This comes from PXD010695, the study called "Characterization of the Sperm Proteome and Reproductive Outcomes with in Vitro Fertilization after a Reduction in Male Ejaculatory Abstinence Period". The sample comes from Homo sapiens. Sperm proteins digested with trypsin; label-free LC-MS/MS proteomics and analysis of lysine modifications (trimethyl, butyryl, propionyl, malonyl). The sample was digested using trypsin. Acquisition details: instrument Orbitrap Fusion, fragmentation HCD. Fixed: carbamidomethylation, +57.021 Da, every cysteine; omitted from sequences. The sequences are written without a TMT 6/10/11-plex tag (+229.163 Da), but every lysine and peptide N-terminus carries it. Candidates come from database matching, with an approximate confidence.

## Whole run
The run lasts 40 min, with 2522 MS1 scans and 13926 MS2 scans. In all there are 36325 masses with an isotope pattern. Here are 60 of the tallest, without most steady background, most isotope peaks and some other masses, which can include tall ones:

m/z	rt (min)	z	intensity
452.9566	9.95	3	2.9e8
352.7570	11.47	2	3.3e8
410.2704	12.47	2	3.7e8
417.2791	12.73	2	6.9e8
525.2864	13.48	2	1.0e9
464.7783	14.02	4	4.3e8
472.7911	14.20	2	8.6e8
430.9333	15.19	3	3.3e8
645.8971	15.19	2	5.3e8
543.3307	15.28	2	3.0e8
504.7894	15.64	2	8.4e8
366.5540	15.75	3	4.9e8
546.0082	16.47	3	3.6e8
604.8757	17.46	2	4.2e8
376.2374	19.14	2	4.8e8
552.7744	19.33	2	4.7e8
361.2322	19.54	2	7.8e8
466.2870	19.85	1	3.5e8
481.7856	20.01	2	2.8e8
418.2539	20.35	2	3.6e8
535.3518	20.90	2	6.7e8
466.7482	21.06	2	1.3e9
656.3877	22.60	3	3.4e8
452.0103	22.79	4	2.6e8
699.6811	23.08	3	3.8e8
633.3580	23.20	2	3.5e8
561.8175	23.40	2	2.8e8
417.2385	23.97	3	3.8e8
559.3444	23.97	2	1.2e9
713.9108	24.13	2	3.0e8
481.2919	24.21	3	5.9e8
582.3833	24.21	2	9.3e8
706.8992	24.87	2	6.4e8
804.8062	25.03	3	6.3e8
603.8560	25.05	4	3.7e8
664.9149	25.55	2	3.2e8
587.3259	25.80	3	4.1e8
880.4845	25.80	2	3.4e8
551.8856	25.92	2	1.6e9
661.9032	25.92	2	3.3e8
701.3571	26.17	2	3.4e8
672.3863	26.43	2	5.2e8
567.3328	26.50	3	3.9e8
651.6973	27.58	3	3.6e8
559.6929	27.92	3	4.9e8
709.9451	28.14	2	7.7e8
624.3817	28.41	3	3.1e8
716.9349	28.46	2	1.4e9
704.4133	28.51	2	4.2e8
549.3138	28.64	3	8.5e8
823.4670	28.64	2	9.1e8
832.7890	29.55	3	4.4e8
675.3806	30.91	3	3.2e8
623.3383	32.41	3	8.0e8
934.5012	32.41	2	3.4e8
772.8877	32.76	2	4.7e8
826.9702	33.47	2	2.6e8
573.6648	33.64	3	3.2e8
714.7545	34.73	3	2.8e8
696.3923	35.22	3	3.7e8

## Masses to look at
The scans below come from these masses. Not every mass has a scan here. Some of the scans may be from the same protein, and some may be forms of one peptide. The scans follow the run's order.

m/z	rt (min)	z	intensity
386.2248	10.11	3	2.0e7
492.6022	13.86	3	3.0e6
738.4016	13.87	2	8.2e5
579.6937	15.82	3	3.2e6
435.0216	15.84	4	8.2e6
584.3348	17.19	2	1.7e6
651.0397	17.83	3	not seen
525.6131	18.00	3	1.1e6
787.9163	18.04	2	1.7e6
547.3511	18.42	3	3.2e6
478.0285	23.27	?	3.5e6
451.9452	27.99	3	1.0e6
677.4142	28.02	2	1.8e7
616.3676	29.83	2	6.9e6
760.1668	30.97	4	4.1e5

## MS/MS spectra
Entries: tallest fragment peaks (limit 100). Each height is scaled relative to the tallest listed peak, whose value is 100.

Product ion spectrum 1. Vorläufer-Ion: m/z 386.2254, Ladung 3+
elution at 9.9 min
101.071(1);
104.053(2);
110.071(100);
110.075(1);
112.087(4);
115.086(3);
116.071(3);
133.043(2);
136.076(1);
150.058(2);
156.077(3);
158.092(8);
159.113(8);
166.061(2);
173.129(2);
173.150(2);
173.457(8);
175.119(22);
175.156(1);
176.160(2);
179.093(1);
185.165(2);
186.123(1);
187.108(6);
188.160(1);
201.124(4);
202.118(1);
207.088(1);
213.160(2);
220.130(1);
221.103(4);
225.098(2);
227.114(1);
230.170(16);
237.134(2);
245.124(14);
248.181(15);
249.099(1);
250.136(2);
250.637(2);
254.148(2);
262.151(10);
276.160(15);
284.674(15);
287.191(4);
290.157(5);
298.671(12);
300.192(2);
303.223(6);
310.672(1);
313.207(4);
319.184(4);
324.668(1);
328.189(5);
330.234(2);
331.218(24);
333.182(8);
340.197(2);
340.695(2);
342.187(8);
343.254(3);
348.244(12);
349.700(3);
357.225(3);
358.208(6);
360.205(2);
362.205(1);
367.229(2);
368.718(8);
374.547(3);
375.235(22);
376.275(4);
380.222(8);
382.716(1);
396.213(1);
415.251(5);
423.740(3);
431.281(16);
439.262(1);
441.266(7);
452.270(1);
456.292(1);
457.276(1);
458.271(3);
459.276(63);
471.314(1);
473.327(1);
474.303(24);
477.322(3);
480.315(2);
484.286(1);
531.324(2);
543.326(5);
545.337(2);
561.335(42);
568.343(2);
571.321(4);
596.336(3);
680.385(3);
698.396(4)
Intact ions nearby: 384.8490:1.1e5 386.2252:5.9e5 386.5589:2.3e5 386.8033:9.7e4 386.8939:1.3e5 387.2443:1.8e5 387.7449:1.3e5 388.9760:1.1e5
Leading candidate: TQHSVLSR (near certain, 99%)
Source protein: Syntaxin-2 (STX2, P32856)
Matched peaks:
ion	m/z
immonium H	110.071
b2+	459.276
y5+	561.335
y4+	474.303
b1+	331.218
y1+	175.119
y3+	375.235
cleaved tag	230.170
a2+	431.281
y2-NH3+	245.124
b3++	298.671
y2+	262.151
b4++	342.187
int. SV-CO	159.113
b4-H2O++	333.182
y1-NH3+	158.092
p-H2O+++	380.222
b2-H2O+	441.266
int. SV	187.108
a1+	303.223
y3-NH3+	358.208
y5-H2O+	543.326
b3-NH3++	290.157
immonium R-NH3	112.087
int. LS	201.124
y6+	698.396
y6-H2O+	680.385
y6++	349.700
y3-H2O+	357.225
b3+	596.336
int. VL-CO	185.165
int. SVL	300.192
a3+	568.343
int. HS	225.098
y6-H2O++	340.695
int. VL	213.160
int. LS-CO	173.129
b5-H2O++	382.716
y4-H2O+	456.292
immonium Q	101.071
y4-NH3+	457.276
int. HS-H2O	207.088
b6-H2O++	439.262

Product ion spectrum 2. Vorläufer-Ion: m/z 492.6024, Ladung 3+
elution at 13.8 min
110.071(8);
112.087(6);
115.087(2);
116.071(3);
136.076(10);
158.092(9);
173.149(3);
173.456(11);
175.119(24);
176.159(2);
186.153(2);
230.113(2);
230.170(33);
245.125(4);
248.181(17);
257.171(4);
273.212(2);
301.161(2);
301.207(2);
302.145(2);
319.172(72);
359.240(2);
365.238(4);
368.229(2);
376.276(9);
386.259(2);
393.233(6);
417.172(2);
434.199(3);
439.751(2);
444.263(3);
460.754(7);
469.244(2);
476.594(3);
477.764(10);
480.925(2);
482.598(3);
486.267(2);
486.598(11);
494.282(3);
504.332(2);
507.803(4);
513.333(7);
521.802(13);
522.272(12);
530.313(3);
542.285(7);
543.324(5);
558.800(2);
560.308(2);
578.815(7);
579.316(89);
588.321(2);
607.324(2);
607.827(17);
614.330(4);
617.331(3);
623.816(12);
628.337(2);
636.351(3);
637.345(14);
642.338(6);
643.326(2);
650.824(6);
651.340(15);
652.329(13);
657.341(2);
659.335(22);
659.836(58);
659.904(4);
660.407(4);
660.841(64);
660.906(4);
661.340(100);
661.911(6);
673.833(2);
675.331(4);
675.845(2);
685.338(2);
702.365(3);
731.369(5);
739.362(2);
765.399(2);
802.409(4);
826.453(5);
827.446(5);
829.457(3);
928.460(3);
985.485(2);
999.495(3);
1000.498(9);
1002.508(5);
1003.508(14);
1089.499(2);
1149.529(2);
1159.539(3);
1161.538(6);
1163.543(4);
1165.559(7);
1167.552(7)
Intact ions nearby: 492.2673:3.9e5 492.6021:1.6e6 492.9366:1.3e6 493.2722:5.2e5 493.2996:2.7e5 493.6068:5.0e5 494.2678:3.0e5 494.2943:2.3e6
Leading candidate: YEYKDGSR (near certain, 99%)
Source protein: Proteasome inhibitor PI31 subunit (PSMF1, Q92530)
Matched peaks:
ion	m/z
b5++	579.316
y3+	319.172
cleaved tag	230.170
y1+	175.119
b6++	607.827
b7++	651.340
b4++	521.802
b2+	522.272
p-H2O+++	486.598
y6++	477.764
immonium Y	136.076
y1-NH3+	158.092
y7++	542.285
b1+	393.233
b7-H2O++	642.338
immonium R-NH3	112.087
y2-NH3+	245.125
a1+	365.238
a2+	494.282
y4+	434.199
int. KDG	530.313
int. YKD	636.351
int. EYKD	765.399
y3-H2O+	301.161
y3-NH3+	302.145
a3+	657.341
b3+	685.338
y4-NH3+	417.172

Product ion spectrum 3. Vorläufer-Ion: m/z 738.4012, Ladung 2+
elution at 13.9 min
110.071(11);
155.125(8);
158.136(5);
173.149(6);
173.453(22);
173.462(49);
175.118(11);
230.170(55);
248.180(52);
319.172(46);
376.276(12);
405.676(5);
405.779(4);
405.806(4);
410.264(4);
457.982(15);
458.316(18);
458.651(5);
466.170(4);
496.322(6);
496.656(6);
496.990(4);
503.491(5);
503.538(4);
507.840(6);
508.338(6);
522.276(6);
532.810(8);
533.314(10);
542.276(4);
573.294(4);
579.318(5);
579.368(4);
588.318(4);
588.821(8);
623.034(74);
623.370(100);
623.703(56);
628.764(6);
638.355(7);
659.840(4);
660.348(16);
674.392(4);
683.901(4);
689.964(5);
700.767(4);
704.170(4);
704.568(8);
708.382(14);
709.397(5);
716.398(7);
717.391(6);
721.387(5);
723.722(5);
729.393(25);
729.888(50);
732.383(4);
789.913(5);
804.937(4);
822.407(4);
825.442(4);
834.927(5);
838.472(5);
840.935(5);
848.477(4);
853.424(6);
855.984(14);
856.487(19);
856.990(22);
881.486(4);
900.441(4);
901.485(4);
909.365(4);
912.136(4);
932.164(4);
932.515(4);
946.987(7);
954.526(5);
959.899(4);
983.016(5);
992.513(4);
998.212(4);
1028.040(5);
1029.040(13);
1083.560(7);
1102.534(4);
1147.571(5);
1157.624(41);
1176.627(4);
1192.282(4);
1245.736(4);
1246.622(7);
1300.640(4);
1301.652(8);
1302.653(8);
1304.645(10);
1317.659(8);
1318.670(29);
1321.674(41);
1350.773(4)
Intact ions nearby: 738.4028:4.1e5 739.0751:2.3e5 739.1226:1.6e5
Same neutral mass as scan 2, at another charge and at about the same time. Recurring here: scan 2's b2+, b5++, y1+, y3+ and y7++.
Leading candidate: YEYKDGSR (likely, 75%)
Source protein: Proteasome inhibitor PI31 subunit (PSMF1, Q92530), if the peptide is right
Matched peaks:
ion	m/z
cleaved tag	230.170
p-NH3++	729.888
y3+	319.172
b5+	1157.624
p-H2O++	729.393
y1+	175.118
b7+ M+1	1302.653
b7+	1301.652
y7+	1083.560
b2+	522.276
b5++	579.318
y6+	954.526
y7++	542.276

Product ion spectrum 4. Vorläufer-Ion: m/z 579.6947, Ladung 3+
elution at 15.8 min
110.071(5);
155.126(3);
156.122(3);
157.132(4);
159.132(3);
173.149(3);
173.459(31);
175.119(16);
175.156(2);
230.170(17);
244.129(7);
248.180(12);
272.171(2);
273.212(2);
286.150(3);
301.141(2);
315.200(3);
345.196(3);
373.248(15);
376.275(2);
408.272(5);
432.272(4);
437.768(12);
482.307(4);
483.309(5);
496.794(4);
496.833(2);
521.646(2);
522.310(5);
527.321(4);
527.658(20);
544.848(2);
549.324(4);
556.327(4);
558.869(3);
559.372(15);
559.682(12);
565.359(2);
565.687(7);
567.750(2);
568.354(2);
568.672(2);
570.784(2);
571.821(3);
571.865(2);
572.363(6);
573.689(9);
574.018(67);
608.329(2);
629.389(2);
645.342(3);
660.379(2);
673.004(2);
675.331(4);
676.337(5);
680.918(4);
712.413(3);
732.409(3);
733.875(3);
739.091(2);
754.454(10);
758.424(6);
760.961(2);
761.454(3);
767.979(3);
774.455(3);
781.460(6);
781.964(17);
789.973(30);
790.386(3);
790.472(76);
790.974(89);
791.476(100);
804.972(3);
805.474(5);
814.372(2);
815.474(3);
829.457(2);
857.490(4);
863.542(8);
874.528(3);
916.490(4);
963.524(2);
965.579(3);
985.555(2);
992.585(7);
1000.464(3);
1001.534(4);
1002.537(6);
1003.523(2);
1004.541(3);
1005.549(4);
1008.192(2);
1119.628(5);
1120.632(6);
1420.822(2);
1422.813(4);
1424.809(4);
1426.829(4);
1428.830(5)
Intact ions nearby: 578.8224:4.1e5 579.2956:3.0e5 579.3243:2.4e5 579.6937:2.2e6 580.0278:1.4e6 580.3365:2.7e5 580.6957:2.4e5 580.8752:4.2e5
Leading candidate: FKEEVNKR (very likely, 90%)
Source protein: EF-hand calcium-binding domain-containing protein 10 (EFCAB10, A6NFE3)
Matched peaks:
ion	m/z
p-NH3+++	574.018
cleaved tag	230.170
y1+	175.119
y4++	373.248
y5++	437.768
p-H2O+++	573.689
b3+	863.542
b4+	992.585
b4++	496.794
b3++	432.272
y7++	680.918
y3-NH3++	315.200
y5+	874.528
y3-NH3+	629.389
y6-H2O+	985.555

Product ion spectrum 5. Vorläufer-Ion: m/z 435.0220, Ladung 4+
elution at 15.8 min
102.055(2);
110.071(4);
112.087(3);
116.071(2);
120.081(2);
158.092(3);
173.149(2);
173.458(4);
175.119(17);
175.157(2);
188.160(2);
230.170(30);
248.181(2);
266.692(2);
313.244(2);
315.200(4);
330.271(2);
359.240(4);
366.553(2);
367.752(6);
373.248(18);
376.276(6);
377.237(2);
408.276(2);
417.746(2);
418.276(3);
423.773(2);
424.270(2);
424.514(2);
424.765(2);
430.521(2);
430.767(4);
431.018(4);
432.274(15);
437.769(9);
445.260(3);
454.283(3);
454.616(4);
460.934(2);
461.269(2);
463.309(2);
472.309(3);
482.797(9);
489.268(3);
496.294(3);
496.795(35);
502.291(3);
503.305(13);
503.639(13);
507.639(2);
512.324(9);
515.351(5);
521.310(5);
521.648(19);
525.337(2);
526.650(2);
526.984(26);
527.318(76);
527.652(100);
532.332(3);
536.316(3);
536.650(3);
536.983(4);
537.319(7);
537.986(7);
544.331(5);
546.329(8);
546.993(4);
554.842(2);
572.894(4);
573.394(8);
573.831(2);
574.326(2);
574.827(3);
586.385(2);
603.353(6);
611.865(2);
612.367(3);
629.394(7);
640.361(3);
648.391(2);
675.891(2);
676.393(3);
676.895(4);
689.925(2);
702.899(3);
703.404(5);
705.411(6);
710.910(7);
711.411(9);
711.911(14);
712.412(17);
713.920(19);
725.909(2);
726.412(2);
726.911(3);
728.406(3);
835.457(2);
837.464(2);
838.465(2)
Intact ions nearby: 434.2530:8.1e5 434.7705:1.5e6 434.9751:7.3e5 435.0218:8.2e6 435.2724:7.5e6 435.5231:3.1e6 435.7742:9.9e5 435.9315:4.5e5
Same neutral mass as scan 4, at another charge and at about the same time. Shared peaks include that scan's b3++, b4++, y1+, y4++ and y5++.
Leading candidate: FKEEVNKR (near certain, 99%)
Source protein: EF-hand calcium-binding domain-containing protein 10 (EFCAB10, A6NFE3)
Matched peaks:
ion	m/z
b4++	496.795
cleaved tag	230.170
y4++	373.248
y1+	175.119
b3++	432.274
y5++	437.769
b5++	546.329
b5-H2O++	537.319
y3-NH3+	629.394
b2++	367.752
b6++	603.353
y2-NH3+	515.351
p-NH3++++	430.767
b2-NH3++	359.240
p-NH3++++ M+1	431.018
y7+++ M+1	454.616
y3-NH3++	315.200
y6++	502.291
immonium R-NH3	112.087
y7+++	454.283
y1-NH3+	158.092
immonium E	102.055
immonium F	120.081
b1+	377.237
y2++	266.692
p-H2O++++	430.521

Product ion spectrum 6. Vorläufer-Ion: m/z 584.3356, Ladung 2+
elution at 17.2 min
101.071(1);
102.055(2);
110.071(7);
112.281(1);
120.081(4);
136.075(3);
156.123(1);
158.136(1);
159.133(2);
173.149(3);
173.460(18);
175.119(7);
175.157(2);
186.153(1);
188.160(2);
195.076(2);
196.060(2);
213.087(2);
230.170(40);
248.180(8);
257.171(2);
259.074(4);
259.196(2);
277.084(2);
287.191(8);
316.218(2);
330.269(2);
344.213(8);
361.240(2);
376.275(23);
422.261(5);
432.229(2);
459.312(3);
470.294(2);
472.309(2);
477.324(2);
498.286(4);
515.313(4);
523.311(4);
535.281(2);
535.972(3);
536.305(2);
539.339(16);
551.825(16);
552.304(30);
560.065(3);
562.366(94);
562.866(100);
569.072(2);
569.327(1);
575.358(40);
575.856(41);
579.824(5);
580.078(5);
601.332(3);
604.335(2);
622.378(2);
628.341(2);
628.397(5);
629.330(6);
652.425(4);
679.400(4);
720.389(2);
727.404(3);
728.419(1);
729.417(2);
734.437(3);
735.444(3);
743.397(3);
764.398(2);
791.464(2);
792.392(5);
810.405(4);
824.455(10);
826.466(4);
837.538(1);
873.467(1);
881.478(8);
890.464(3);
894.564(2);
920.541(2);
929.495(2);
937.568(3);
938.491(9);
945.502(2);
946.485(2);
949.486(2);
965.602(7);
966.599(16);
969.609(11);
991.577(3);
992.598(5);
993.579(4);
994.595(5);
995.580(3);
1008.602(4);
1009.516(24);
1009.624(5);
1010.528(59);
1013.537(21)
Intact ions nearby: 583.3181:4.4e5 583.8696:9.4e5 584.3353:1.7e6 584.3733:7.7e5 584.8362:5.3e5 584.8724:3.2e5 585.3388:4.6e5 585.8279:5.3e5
Leading candidate: GGPGMYK (very likely, 90%)
Source protein: E3 ubiquitin-protein ligase MYCBP2 (MYCBP2, O75592)
Matched peaks:
ion	m/z
cleaved tag	230.170
y1+	376.275
y2+	539.339
y5+	824.455
b2+	344.213
y6+	881.478
b1+	287.191
b5+	629.330
b6+	792.392
b4+	498.286
a5+	601.332
immonium Y	136.075
y4+	727.404
a2+	316.218
a6+	764.398
a1+	259.196
a4+	470.294

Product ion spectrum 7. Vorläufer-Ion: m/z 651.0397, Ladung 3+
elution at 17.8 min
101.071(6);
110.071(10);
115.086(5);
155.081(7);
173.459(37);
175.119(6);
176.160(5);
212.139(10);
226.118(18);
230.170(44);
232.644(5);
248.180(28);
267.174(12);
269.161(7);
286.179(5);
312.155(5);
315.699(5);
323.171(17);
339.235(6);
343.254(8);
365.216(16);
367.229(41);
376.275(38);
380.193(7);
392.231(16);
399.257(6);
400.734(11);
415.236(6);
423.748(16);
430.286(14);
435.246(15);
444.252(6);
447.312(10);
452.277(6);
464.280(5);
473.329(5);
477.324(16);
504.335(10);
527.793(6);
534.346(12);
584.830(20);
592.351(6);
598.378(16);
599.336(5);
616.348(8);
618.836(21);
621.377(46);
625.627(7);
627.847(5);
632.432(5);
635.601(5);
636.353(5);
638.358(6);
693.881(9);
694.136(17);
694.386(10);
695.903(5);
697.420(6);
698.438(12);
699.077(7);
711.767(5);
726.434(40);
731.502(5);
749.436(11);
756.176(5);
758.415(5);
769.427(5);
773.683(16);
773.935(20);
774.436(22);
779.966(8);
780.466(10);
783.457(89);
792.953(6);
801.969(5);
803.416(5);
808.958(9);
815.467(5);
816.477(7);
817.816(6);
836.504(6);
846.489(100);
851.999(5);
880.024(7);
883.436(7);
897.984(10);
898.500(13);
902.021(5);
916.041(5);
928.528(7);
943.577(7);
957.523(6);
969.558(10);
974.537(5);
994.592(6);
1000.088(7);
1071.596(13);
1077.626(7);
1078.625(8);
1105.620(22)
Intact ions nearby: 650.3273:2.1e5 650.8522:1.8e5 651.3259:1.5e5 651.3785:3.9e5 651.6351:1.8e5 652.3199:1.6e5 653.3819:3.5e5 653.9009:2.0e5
Leading candidate: LSPAQGPPQPQSSAK (near certain, 99%)
Source protein: WD repeat-containing protein 91 (WDR91, A4D1P6)
Matched peaks:
ion	m/z
y6+	846.489
b6+	783.457
y4+	621.377
cleaved tag	230.170
b5+	726.434
y1+	376.275
b9+	1105.620
y9++	584.830
int. PPQ	323.171
b4+	598.378
y6++	423.748
b2+	430.286
y8+	1071.596
a5+	698.438
y3+	534.346
y5+	749.436
y2+	447.312
b1+	343.254
a9+ M+1	1078.625
a9+	1077.626
int. QGPP	380.193
y8-NH3++	527.793
y7-NH3+	957.523
immonium Q	101.071
y6-NH3++	415.236

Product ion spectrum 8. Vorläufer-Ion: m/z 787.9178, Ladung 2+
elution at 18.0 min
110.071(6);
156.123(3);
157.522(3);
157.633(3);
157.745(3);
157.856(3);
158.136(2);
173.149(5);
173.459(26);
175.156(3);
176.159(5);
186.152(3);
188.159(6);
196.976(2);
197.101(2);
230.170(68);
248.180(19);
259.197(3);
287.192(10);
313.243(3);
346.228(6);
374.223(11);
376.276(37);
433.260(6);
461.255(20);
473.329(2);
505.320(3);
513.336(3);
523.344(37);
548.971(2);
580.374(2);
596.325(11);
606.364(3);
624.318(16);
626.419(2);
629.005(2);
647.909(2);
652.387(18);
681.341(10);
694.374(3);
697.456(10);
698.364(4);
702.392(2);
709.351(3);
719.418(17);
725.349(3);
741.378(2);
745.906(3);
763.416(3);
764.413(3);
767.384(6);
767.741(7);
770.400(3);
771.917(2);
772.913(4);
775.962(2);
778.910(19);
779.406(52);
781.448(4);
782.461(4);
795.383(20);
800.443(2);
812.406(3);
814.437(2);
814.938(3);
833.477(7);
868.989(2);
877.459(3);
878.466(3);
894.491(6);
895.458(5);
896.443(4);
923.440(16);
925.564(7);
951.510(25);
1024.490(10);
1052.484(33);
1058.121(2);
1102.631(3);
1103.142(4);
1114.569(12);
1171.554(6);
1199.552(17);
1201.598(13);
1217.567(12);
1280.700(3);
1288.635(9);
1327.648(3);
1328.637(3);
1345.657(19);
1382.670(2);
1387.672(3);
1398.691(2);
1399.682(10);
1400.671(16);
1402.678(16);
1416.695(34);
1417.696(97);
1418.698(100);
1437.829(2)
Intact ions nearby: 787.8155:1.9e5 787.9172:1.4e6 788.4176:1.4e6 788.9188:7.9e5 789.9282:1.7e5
Leading candidate: GSSYGNQEFK (near certain, 99%)
Source protein: 1-acyl-sn-glycerol-3-phosphate acyltransferase gamma (AGPAT3, Q9NRZ7)
Matched peaks:
ion	m/z
cleaved tag	230.170
p-NH3++	779.406
y2+	523.344
y1+	376.276
b8+	1052.484
y6+	951.510
b3+	461.255
b6+	795.383
p-H2O++	778.910
y3+	652.387
b9+	1199.552
b4+	624.318
b7+	923.440
y8+	1201.598
y7+	1114.569
a4+	596.325
b2+	374.223
b5+	681.341
b1+	287.192
a8+	1024.490
y9+	1288.635
a2+	346.228
y5+	894.491
a6+	767.384
a9+	1171.554
a3+	433.260
a1+	259.197
y4-NH3+	763.416
y5-NH3+	877.459

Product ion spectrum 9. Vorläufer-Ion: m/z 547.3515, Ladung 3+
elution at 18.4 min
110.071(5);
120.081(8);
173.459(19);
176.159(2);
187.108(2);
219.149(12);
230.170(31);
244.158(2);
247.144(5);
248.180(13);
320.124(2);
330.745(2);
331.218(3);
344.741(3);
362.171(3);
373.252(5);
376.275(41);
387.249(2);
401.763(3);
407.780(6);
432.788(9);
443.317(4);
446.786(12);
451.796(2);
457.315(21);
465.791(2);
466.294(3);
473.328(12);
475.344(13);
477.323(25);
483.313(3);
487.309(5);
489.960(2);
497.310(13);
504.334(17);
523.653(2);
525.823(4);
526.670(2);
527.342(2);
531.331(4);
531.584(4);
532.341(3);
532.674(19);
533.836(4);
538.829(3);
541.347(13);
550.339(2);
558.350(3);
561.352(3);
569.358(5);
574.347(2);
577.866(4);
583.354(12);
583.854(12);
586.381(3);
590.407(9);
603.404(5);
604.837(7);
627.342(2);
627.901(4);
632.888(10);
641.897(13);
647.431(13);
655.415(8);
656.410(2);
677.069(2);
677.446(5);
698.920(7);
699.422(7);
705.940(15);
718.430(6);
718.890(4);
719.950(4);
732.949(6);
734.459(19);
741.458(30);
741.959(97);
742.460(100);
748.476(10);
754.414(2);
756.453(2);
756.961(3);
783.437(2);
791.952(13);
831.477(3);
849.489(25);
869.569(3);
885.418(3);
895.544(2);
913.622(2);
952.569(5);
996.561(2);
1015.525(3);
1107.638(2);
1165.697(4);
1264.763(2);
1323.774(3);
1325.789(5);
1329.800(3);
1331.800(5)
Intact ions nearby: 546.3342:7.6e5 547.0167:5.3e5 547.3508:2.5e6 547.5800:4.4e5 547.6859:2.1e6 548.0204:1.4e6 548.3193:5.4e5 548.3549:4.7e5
Leading candidate: TKGFTTAVK (near certain, 99%)
Source protein: 1-acyl-sn-glycerol-3-phosphate acyltransferase gamma (AGPAT3, Q9NRZ7)
Matched peaks:
ion	m/z
y1+	376.275
cleaved tag	230.170
p-H2O+++	541.347
b5++	497.310
y4+	647.431
y2+	475.344
b4++	446.786
b7++ M+1	583.854
b7++	583.354
b8++	632.888
y5+	748.476
immonium F	120.081
y8++	655.415
y7+	952.569
b3++	373.252
b7+	1165.697
b2++	344.741
b1+	331.218
b6-H2O++	538.829
b8+	1264.763
b7-H2O++	574.347
y6+	895.544

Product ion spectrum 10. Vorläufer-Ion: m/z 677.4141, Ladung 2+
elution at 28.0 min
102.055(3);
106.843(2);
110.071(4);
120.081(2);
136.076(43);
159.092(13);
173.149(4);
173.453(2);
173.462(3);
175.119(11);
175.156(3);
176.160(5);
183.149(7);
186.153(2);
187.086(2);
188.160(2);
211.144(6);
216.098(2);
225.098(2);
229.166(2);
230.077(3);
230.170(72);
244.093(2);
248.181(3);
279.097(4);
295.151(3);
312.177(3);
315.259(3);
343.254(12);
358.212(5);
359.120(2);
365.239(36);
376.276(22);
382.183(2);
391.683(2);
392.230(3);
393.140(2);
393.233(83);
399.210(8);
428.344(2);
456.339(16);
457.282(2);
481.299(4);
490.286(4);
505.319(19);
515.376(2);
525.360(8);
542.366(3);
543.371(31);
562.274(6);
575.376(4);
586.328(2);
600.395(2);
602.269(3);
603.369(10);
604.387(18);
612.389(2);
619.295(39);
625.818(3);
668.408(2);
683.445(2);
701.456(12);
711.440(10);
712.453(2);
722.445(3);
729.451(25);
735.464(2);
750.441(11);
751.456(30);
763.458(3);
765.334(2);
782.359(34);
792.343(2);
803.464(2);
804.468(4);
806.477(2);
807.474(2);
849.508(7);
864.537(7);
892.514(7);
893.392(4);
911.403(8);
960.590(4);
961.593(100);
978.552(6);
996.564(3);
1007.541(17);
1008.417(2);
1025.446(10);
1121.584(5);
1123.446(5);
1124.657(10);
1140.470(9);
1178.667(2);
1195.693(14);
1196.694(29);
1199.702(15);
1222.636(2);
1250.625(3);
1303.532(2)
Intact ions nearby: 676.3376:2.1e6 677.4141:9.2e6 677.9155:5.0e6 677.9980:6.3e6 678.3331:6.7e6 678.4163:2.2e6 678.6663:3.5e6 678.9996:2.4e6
Leading candidate: YPIFVEK (near certain, 99%)
Source protein: 26S proteasome non-ATPase regulatory subunit 5 (PSMD5, Q16401)
Matched peaks:
ion	m/z
y6+	961.593
b1+	393.233
cleaved tag	230.170
immonium Y	136.076
a1+	365.239
y4+	751.456
y1+	376.276
y2+	505.319
y3+	604.387
b4+	750.441
b3+	603.369
y5+	864.537
int. PI-CO	183.149
b5+	849.508
b6+	978.552
int. PI	211.144
int. PIF	358.212
a3+	575.376
y6++	481.299
b2+	490.286
a4+	722.445
immonium E	102.055
p-H2O++	668.408
int. PIFV	457.282
immonium F	120.081
int. PIFVE	586.328

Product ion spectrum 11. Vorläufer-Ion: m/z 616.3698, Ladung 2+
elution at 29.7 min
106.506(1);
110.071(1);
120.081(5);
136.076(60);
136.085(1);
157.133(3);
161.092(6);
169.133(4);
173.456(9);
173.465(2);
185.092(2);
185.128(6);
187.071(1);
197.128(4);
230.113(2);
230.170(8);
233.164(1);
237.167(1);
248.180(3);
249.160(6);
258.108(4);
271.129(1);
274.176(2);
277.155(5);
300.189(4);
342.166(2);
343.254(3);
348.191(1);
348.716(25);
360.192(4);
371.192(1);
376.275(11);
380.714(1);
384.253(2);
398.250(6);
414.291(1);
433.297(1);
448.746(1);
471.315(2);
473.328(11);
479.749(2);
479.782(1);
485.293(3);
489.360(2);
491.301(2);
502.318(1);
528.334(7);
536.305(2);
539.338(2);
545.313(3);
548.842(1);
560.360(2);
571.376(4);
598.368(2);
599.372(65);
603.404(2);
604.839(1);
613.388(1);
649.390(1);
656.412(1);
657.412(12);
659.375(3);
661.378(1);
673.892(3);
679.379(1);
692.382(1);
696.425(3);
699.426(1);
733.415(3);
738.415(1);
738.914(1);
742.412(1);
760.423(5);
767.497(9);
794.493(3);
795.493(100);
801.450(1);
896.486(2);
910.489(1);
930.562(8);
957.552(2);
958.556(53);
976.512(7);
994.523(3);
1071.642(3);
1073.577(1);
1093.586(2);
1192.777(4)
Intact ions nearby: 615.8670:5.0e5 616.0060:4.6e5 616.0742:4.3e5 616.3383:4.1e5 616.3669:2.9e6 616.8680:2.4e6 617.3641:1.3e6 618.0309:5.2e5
Leading candidate: IGAGAPVYLAA (near certain, 99%)
Source protein: Histone H2A type 1-A (H2AC1, Q96QV6)
Matched peaks:
ion	m/z
b7+	795.493
b5+	599.372
immonium Y	136.076
b8+	958.556
a7+	767.497
a8+	930.562
cleaved tag	230.170
b4+	528.334
y2+	161.092
int. LA	185.128
int. YL-CO	249.160
int. YL	277.155
a5+	571.376
int. PVY	360.192
int. PV-CO	169.133
int. PV	197.128
b6+	696.425
int. LA-CO	157.133
b9+	1071.642
b1+	343.254
b3+	471.315
y3+	274.176
y5+	536.305
int. YLA	348.191

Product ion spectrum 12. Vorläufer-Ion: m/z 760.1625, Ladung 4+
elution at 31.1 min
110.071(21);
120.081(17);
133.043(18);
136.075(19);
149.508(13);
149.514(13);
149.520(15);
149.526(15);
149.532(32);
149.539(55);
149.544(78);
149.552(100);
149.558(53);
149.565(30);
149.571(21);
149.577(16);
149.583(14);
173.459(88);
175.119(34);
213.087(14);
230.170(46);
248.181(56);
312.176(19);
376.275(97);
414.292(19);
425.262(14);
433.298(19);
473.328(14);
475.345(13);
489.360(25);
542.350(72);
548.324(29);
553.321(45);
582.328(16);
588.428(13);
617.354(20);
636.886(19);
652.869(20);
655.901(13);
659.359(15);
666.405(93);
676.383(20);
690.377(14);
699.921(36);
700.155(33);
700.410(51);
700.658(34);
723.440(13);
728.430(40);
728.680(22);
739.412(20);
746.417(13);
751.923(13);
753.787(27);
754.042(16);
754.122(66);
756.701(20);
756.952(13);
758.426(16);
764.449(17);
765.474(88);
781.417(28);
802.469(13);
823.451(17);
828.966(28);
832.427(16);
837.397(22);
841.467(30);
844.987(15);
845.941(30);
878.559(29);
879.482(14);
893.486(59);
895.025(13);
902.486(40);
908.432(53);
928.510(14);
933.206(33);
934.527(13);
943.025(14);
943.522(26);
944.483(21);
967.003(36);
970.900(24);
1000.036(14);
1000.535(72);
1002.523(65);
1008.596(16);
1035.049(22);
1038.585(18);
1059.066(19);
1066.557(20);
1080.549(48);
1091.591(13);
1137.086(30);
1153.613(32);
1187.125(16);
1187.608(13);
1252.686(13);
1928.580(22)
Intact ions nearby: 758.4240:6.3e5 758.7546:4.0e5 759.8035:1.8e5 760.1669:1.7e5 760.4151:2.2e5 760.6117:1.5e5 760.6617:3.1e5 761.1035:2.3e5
Leading candidate: LAQPDSLSKEEEVDCLVLQLHR (very likely, 90%)
Source protein: MIF4G domain-containing protein (MIF4GD, A9UHW6)
Matched peaks:
ion	m/z
y5+	666.405
y6+	765.474
b14++	1000.535
b3+	542.350
b12++	893.486
b15++	1080.549
cleaved tag	230.170
y4+	553.321
b9++	699.921
y1+	175.119
y9+	1153.613
b6+	841.467
b16++	1137.086
y7+	878.559
b11++	828.966
b13++ M+1	943.522
immonium H	110.071
y2+	312.176
b2+	414.292
y8+	1038.585
immonium C(cam)	133.043
b6-H2O+	823.451
b10++	764.449
b13++	943.025
y3+	425.262
y10+	1252.686

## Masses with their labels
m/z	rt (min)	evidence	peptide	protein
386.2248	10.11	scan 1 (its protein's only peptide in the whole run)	TQHSVLSR	STX2 (rests on one peptide)
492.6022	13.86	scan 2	YEYKDGSR	PSMF1
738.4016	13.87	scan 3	YEYKDGSR (uncertain)	PSMF1, if the peptide is right
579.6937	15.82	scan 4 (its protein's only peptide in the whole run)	FKEEVNKR	EFCAB10 (rests on one peptide)
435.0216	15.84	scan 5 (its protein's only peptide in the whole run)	FKEEVNKR	EFCAB10 (rests on one peptide)
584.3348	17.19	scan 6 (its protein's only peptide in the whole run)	GGPGMYK	MYCBP2 (rests on one peptide)
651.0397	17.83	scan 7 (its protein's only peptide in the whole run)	LSPAQGPPQPQSSAK	WDR91 (rests on one peptide)
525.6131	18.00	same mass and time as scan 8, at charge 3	GSSYGNQEFK	AGPAT3
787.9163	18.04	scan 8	GSSYGNQEFK	AGPAT3
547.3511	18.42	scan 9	TKGFTTAVK	AGPAT3
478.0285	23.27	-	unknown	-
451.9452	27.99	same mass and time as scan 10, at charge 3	YPIFVEK	PSMD5
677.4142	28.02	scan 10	YPIFVEK	PSMD5
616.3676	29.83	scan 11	IGAGAPVYLAA	H2AC1
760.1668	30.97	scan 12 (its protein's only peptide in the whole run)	LAQPDSLSKEEEVDCLVLQLHR	MIF4GD (rests on one peptide)

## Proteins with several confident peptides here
- Scans 8 and 9: 2 peptides of 1-acyl-sn-glycerol-3-phosphate acyltransferase gamma (AGPAT3, Q9NRZ7). These scans cover residues 208-216 and 364-373 of its 376 residues.